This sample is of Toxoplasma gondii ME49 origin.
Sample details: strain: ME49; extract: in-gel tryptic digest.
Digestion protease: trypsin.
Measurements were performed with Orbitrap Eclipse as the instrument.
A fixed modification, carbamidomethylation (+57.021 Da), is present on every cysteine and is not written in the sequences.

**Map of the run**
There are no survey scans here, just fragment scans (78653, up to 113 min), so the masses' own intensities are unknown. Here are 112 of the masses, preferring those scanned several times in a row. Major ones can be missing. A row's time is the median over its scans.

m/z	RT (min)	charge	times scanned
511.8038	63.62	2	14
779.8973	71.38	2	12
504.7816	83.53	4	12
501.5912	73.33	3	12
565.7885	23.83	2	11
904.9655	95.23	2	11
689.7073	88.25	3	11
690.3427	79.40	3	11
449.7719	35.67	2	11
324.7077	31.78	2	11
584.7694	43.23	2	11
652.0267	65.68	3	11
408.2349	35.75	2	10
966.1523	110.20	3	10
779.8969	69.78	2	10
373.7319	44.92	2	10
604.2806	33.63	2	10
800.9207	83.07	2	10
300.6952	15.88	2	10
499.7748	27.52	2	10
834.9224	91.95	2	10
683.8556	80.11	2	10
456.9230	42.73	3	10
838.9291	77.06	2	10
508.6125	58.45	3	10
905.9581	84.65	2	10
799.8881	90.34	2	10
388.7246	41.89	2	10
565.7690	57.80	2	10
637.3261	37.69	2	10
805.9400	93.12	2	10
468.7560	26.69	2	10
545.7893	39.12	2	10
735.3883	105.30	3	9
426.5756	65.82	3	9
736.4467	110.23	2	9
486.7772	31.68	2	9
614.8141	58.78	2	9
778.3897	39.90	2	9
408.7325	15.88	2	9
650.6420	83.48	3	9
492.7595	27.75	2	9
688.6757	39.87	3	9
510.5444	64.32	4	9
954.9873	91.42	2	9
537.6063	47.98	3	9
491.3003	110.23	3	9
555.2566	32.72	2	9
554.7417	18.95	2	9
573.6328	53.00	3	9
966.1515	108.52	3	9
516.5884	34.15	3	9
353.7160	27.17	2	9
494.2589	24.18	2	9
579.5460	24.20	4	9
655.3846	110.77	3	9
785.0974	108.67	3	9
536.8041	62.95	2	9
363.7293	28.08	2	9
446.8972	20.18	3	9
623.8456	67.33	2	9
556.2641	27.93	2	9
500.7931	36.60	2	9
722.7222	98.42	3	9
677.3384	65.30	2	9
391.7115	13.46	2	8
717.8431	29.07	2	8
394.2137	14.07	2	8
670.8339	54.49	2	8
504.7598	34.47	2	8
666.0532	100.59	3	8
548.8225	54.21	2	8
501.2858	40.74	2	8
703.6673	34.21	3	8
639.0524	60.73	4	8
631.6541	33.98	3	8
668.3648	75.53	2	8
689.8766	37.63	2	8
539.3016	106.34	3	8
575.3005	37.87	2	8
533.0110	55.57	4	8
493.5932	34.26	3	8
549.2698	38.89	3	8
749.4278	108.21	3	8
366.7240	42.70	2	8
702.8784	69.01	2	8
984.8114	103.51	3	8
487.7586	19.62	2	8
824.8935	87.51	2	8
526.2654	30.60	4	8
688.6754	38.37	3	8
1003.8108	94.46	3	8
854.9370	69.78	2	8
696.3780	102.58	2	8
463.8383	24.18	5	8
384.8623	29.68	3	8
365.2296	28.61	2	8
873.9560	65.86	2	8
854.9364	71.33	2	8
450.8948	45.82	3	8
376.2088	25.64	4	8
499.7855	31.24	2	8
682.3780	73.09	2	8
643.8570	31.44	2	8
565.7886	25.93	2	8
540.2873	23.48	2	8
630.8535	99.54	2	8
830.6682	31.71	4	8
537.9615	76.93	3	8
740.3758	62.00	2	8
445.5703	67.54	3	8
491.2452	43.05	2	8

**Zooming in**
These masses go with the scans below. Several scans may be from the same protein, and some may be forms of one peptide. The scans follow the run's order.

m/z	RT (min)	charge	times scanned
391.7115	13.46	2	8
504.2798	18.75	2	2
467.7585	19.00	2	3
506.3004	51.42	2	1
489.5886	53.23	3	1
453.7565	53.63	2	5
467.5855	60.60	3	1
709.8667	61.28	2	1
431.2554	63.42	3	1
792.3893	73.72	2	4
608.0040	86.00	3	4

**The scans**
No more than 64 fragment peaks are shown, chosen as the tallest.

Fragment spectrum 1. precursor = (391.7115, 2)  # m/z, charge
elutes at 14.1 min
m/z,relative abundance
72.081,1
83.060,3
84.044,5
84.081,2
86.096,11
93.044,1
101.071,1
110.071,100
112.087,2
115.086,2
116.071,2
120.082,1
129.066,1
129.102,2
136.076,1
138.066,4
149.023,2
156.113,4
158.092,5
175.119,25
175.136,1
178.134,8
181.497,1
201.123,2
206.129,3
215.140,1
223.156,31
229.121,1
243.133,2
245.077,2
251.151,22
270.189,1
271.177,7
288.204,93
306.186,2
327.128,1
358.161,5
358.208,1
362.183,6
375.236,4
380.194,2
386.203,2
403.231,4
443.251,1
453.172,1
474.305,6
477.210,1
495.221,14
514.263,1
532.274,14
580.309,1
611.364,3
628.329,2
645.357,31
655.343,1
Leading candidate: (-17.03)-QGSAPALR [0.90]
Marked peaks: 175.119: y1, 288.204: y2, 327.128: b4, 495.221: b6, 158.092: y1-NH3, 271.177: y2-NH3, 477.210: b6-H2O, 84.044: a1, 86.096: imm L/I, 101.071: imm Q, 112.087: imm R-NH3

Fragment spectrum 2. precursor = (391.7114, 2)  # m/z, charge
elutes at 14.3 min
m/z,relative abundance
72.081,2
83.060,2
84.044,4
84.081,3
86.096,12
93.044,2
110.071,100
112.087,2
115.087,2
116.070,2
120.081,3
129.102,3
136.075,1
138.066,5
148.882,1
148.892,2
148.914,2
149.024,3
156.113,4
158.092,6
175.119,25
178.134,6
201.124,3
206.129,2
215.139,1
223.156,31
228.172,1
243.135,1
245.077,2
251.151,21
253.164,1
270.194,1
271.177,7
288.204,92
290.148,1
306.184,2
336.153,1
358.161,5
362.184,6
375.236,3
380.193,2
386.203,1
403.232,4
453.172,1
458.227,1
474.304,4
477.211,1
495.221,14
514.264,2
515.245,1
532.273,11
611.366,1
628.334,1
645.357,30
The same precursor as scan 1 and at about the same time. Shared peaks include scan 1's b6, y1 and y2.
Leading candidate: (-17.03)-QGSAPALR [0.85]
Marked peaks: 175.119: y1, 288.204: y2, 495.221: b6, 158.092: y1-NH3, 270.194: y2-H2O, 271.177: y2-NH3, 477.211: b6-H2O, 84.044: a1, 86.096: imm L/I, 112.087: imm R-NH3

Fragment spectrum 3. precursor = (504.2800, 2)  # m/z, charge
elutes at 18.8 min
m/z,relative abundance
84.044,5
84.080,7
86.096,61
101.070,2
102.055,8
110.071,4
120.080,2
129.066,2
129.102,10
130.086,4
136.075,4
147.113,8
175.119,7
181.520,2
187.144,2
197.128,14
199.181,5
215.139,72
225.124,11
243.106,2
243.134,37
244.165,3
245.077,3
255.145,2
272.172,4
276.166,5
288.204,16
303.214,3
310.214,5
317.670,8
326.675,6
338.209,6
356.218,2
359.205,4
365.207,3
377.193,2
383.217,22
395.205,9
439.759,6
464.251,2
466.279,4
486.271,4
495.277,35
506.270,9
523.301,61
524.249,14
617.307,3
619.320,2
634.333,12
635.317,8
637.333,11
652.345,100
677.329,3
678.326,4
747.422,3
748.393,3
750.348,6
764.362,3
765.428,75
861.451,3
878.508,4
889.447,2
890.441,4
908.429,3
Leading candidate: ELIEGYRK [0.99]
Marked peaks: 147.113: y1, 303.214: y2, 466.279: y3, 523.301: y4, 652.345: y5, 326.675: y5^2, 765.428: y6, 383.217: y6^2, 878.508: y7, 439.759: y7^2, 243.134: b2, 356.218: b3, 861.451: b7, 129.102: y1-H2O, 130.086: y1-NH3, 506.270: y4-NH3, 634.333: y5-H2O, 635.317: y5-NH3, 317.670: y5-H2O^2, 747.422: y6-H2O, 748.393: y6-NH3, 225.124: b2-H2O, 338.209: b3-H2O, 102.055: a1, 215.139: a2, 495.277: prec-H2O^2, 377.193: internal-GYR, 84.044: imm E-H2O, 84.080: imm K-NH3, 86.096: imm L/I, 136.075: imm Y

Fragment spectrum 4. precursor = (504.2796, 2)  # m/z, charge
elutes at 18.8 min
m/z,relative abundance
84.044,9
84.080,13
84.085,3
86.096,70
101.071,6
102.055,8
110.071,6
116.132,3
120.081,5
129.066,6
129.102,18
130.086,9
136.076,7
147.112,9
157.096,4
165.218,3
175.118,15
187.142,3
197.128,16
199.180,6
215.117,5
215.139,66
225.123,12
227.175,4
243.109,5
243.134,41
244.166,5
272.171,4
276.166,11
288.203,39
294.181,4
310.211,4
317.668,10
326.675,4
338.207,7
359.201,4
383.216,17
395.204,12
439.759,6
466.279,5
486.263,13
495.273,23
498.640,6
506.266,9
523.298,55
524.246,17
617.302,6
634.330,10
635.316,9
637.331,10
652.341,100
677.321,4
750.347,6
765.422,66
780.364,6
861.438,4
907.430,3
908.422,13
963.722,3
Same precursor as scan 3 and at about the same time. Shared peaks include that scan's y1, y3, y4, y5, y5^2, y6, y6^2 and y7^2.
Leading candidate: ELIEGYRK [0.99]
Marked peaks: 147.112: y1, 466.279: y3, 523.298: y4, 652.341: y5, 326.675: y5^2, 765.422: y6, 383.216: y6^2, 439.759: y7^2, 243.134: b2, 861.438: b7, 129.102: y1-H2O, 130.086: y1-NH3, 506.266: y4-NH3, 634.330: y5-H2O, 635.316: y5-NH3, 317.668: y5-H2O^2, 225.123: b2-H2O, 338.207: b3-H2O, 102.055: a1, 215.139: a2, 495.273: prec-H2O^2, 199.180: internal-LI-CO, 227.175: internal-LI, 84.044: imm E-H2O, 84.080: imm K-NH3, 86.096: imm L/I, 136.076: imm Y

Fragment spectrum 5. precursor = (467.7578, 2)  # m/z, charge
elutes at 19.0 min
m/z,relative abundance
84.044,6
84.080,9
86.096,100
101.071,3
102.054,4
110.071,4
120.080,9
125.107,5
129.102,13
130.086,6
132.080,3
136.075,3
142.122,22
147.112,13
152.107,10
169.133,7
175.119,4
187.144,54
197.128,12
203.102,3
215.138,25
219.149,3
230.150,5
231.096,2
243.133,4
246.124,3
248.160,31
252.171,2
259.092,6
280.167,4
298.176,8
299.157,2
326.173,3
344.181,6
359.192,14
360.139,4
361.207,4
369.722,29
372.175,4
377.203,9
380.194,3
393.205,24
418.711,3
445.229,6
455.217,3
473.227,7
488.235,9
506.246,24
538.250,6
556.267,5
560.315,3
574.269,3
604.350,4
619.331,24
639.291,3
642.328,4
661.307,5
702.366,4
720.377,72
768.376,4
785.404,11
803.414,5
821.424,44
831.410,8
Leading candidate: LTTLEETK [0.99]
Marked peaks: 147.112: y1, 248.160: y2, 377.203: y3, 506.246: y4, 619.331: y5, 720.377: y6, 821.424: y7, 215.138: b2, 129.102: y1-H2O, 130.086: y1-NH3, 230.150: y2-H2O, 359.192: y3-H2O, 488.235: y4-H2O, 702.366: y6-H2O, 803.414: y7-H2O, 197.128: b2-H2O, 298.176: b3-H2O, 187.144: a2, 203.102: internal-TT, 231.096: internal-ET, 243.133: internal-LE, 259.092: internal-EE, 326.173: internal-TLE-H2O, 344.181: internal-TLE, 360.139: internal-EET, 372.175: internal-LEE, 445.229: internal-TTLE, 473.227: internal-TLEE, 84.044: imm E-H2O, 84.080: imm K-NH3, 86.096: imm L/I, 102.054: imm E

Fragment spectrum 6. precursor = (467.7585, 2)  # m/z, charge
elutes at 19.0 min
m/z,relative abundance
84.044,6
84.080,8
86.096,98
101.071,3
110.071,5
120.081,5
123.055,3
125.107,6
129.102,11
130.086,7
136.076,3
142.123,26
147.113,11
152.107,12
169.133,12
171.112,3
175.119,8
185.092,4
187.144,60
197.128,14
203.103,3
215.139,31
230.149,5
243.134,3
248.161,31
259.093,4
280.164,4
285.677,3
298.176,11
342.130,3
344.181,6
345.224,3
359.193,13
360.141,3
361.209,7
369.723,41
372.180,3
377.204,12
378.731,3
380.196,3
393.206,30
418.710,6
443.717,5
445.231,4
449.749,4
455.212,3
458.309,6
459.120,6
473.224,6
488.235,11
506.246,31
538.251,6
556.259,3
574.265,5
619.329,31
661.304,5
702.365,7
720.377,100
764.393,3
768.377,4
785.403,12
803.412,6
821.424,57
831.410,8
Same precursor as scan 5 and at about the same time. Shared peaks include scan 5's b2, y1, y2, y3, y4, y5, y6 and y7.
Leading candidate: LTTLEETK [0.99]
Marked peaks: 147.113: y1, 248.161: y2, 377.204: y3, 506.246: y4, 619.329: y5, 720.377: y6, 821.424: y7, 215.139: b2, 129.102: y1-H2O, 130.086: y1-NH3, 230.149: y2-H2O, 359.193: y3-H2O, 488.235: y4-H2O, 702.365: y6-H2O, 803.412: y7-H2O, 197.128: b2-H2O, 298.176: b3-H2O, 187.144: a2, 185.092: internal-TT-H2O, 203.103: internal-TT, 243.134: internal-LE, 259.093: internal-EE, 342.130: internal-EET-H2O, 344.181: internal-TLE, 360.141: internal-EET, 372.180: internal-LEE, 445.231: internal-TTLE, 473.224: internal-TLEE, 84.044: imm E-H2O, 84.080: imm K-NH3, 86.096: imm L/I

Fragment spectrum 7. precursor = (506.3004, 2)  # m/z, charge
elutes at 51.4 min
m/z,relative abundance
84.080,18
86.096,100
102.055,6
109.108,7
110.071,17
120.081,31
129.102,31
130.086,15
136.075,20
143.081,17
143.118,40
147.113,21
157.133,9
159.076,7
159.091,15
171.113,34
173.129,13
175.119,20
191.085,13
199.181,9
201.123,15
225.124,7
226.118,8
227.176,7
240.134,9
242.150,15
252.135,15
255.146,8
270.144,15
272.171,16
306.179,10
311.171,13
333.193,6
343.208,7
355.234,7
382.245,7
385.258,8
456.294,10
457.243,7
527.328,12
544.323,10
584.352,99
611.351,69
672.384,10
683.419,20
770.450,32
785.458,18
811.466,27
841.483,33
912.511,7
Leading candidate: GLASVGALAPR [0.99]
Marked peaks: 175.119: y1, 272.171: y2, 343.208: y3, 456.294: y4, 527.328: y5, 584.352: y6, 683.419: y7, 770.450: y8, 841.483: y9, 171.113: b2, 242.150: b3, 255.146: y2-NH3, 311.171: b4-H2O, 143.118: a2, 159.076: internal-AS, 86.096: imm L/I

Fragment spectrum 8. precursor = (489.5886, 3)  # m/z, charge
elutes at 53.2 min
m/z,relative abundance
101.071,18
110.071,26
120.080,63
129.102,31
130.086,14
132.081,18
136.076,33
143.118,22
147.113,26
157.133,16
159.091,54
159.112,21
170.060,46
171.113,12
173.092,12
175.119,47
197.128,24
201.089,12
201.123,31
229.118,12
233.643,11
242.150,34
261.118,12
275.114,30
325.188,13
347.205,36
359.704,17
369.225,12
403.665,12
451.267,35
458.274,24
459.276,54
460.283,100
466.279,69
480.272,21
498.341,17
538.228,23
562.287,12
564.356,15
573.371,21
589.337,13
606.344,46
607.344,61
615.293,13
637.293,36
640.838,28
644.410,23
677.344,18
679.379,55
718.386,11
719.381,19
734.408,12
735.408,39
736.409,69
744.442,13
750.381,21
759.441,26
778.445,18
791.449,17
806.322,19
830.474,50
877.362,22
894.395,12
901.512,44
Leading candidate: WGANHAADALLTAR [0.99]
Marked peaks: 175.119: y1, 347.205: y3, 460.283: y4, 573.371: y5, 644.410: y6, 759.441: y7, 830.474: y8, 901.512: y9, 451.267: y9^2, 640.838: y13^2, 637.293: b6, 894.395: b9, 275.114: b5-NH3^2, 806.322: b8-NH3, 403.665: b8-NH3^2, 877.362: b9-NH3, 110.071: imm H, 159.091: imm W

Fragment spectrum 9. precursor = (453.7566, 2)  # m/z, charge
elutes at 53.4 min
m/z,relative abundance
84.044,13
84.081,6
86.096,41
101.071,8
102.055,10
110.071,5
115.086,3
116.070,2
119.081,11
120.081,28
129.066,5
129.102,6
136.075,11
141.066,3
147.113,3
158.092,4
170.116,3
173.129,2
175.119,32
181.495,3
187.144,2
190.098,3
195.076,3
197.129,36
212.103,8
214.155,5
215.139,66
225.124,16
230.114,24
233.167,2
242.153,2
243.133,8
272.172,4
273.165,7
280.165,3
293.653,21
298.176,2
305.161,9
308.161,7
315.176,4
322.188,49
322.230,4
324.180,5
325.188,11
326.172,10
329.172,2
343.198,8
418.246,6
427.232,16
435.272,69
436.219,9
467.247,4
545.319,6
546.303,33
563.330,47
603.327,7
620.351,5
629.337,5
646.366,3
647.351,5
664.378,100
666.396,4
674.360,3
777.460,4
Leading candidate: ELTQIFR [0.99]
Marked peaks: 175.119: y1, 322.188: y2, 435.272: y3, 563.330: y4, 664.378: y5, 777.460: y6, 243.133: b2, 158.092: y1-NH3, 305.161: y2-NH3, 418.246: y3-NH3, 545.319: y4-H2O, 546.303: y4-NH3, 646.366: y5-H2O, 647.351: y5-NH3, 324.180: y5-NH3^2, 225.124: b2-H2O, 326.172: b3-H2O, 102.055: a1, 215.139: a2, 212.103: internal-TQ-H2O, 230.114: internal-TQ, 325.188: internal-LTQ-H2O, 343.198: internal-LTQ, 84.044: imm E-H2O, 86.096: imm L/I, 101.071: imm Q, 120.081: imm F

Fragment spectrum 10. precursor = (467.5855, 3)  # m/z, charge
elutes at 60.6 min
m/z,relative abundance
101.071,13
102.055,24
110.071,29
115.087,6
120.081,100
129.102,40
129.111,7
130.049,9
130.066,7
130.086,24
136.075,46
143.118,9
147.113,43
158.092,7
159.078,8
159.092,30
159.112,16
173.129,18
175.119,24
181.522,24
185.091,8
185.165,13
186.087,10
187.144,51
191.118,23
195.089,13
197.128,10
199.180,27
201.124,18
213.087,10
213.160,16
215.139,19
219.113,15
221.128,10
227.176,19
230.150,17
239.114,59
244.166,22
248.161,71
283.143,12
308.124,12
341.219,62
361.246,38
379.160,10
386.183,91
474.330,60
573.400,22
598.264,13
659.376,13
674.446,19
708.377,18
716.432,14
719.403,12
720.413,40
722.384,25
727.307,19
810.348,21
Leading candidate: THFPDETVLLTK [0.99]
Marked peaks: 147.113: y1, 248.161: y2, 361.246: y3, 474.330: y4, 573.400: y5, 674.446: y6, 239.114: b2, 386.183: b3, 598.264: b5, 727.307: b6, 129.102: y1-H2O, 130.086: y1-NH3, 230.150: y2-H2O, 810.348: b7-H2O, 173.129: internal-TV-CO, 185.091: internal-PD-CO, 185.165: internal-VL-CO, 187.144: internal-LT-CO, 197.128: internal-LT-H2O, 199.180: internal-LL-CO, 201.124: internal-TV, 213.087: internal-PD, 213.160: internal-VL, 215.139: internal-LT, 227.176: internal-LL, 102.055: imm E, 110.071: imm H, 120.081: imm F

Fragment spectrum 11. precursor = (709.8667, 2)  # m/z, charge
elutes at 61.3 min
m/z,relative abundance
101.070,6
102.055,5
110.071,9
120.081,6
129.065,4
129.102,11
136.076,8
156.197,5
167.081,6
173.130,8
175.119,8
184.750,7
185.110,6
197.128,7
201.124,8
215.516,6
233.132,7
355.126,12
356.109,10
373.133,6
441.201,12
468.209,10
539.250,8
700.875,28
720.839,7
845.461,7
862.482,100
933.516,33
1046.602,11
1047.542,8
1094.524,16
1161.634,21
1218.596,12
Leading candidate: QEDLAPTYVNIR [0.90]
Marked peaks: 175.119: y1, 862.482: y7, 933.516: y8, 1046.602: y9, 1161.634: y10, 373.133: b3, 845.461: y7-NH3, 355.126: b3-H2O, 356.109: b3-NH3, 468.209: b4-H2O, 539.250: b5-H2O, 101.070: a1, 700.875: prec-H2O^2, 102.055: imm E, 136.076: imm Y

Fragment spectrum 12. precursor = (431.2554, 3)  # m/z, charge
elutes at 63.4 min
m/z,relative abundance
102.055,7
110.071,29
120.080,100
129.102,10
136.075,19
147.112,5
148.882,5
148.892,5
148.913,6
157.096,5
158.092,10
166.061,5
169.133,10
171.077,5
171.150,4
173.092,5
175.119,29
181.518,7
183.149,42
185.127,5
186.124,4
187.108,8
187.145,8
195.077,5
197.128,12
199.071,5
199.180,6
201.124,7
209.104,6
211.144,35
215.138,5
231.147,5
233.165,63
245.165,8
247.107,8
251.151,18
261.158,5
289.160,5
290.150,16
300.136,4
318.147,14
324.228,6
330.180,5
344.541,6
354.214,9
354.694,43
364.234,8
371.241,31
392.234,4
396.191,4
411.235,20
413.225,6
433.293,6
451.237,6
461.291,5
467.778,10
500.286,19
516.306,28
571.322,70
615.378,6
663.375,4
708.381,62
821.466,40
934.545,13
Leading candidate: FIPLLHAEPVR [0.99]
Marked peaks: 175.119: y1, 371.241: y3, 186.124: y3^2, 500.286: y4, 571.322: y5, 708.381: y6, 354.694: y6^2, 821.466: y7, 411.235: y7^2, 934.545: y8, 467.778: y8^2, 516.306: y9^2, 344.541: y9^3, 261.158: b2, 158.092: y1-NH3, 354.214: y3-NH3, 233.165: a2, 169.133: internal-PV-CO, 183.149: internal-IP-CO, 197.128: internal-PV, 209.104: internal-HA, 211.144: internal-IP, 251.151: internal-LH, 324.228: internal-IPL, 364.234: internal-LLH, 461.291: internal-PLLH, 102.055: imm E, 110.071: imm H, 120.080: imm F

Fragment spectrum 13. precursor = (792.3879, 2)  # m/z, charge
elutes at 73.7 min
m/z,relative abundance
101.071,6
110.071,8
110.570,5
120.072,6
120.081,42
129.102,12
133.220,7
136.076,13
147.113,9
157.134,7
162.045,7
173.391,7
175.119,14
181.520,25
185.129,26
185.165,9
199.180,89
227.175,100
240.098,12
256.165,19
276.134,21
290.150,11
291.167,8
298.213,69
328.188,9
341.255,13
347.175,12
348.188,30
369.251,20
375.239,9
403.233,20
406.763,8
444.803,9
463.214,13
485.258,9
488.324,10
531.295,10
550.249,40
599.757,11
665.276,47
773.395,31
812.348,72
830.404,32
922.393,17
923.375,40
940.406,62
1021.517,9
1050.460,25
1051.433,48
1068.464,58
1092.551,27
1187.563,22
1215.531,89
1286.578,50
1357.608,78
Leading candidate: LLAAFQQFDSDGSGK [0.99]
Marked peaks: 147.113: y1, 291.167: y3, 348.188: y4, 463.214: y5, 550.249: y6, 665.276: y7, 812.348: y8, 940.406: y9, 1068.464: y10, 1215.531: y11, 1286.578: y12, 1357.608: y13, 227.175: b2, 298.213: b3, 369.251: b4, 129.102: y1-H2O, 922.393: y9-H2O, 923.375: y9-NH3, 1050.460: y10-H2O, 1051.433: y10-NH3, 599.757: y11-NH3^2, 199.180: a2, 341.255: a4, 157.134: internal-LA-CO, 185.129: internal-LA, 256.165: internal-LAA, 276.134: internal-FQ, 290.150: internal-AAF, 347.175: internal-AFQ, 403.233: internal-LAAF, 101.071: imm Q, 120.081: imm F

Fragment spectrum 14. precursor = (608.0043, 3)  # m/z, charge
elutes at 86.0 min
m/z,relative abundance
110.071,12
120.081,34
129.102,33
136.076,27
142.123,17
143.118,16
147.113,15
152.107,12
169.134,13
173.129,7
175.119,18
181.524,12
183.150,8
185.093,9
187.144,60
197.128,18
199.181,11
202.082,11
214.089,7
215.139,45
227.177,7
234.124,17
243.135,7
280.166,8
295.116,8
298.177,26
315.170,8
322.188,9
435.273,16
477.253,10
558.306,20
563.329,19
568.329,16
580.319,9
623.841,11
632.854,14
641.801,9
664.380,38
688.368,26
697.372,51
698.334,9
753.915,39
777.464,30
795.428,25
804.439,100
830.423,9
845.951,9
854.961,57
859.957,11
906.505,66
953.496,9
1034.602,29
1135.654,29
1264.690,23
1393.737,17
Against scan 6, the neutral mass is about 887.49 Da heavier. Recurring here: that scan's b2. Shifted by that mass: scan 6's y1 to 1034.602 (y8 here), y2 to 1135.654 (y9 here), y3 to 1264.690 (y10 here), y4 to 1393.737 (y11 here).
Leading candidate: LTTLEETKELTQIFR [0.99]
Marked peaks: 175.119: y1, 322.188: y2, 435.273: y3, 563.329: y4, 664.380: y5, 777.464: y6, 906.505: y7, 1034.602: y8, 1135.654: y9, 568.329: y9^2, 1264.690: y10, 632.854: y10^2, 1393.737: y11, 697.372: y11^2, 753.915: y12^2, 804.439: y13^2, 854.961: y14^2, 215.139: b2, 623.841: y10-H2O^2, 688.368: y11-H2O^2, 795.428: y13-H2O^2, 845.951: y14-H2O^2, 197.128: b2-H2O, 298.177: b3-H2O, 187.144: a2, 243.135: internal-LE, 120.081: imm F

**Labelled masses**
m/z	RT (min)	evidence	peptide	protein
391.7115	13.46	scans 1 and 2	(-17.03)-QGSAPALR	Myb family DNA-binding domain-containing protein (S8F903)
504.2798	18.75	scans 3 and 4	ELIEGYRK	CDPK3
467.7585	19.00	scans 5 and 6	LTTLEETK	CDPK3
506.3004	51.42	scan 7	GLASVGALAPR	Myb family DNA-binding domain-containing protein (S8F903)
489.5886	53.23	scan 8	WGANHAADALLTAR	Nudix-type motif 9 isoform a family protein (A0A125YZK6)
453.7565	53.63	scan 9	ELTQIFR	CDPK3
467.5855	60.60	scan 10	THFPDETVLLTK	Nudix-type motif 9 isoform a family protein (A0A125YZK6)
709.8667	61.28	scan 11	QEDLAPTYVNIR	Nudix-type motif 9 isoform a family protein (A0A125YZK6)
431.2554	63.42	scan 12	FIPLLHAEPVR	Myb family DNA-binding domain-containing protein (S8F903)
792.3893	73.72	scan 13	LLAAFQQFDSDGSGK	CDPK3
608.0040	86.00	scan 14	LTTLEETKELTQIFR	CDPK3

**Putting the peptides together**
- Scans 1, 2, 7 and 12: 3 peptides of Myb family DNA-binding domain-containing protein (TGME49_203950, S8F903). These scans cover residues 300-310, 1088-1098 and 2259-2266 of its 2518 residues.
- Scans 3, 4, 5, 6, 9, 13 and 14: 5 peptides of Calcium-dependent protein kinase 1 (CDPK3, A0A125YQG4). These scans cover residues 377-391, 405-412 and 469-483 of its 537 residues.
- Scans 8, 10 and 11: 3 peptides of Nudix-type motif 9 isoform a family protein (TGME49_247220, A0A125YZK6). These scans cover residues 209-220, 333-346 and 529-540 of its 546 residues.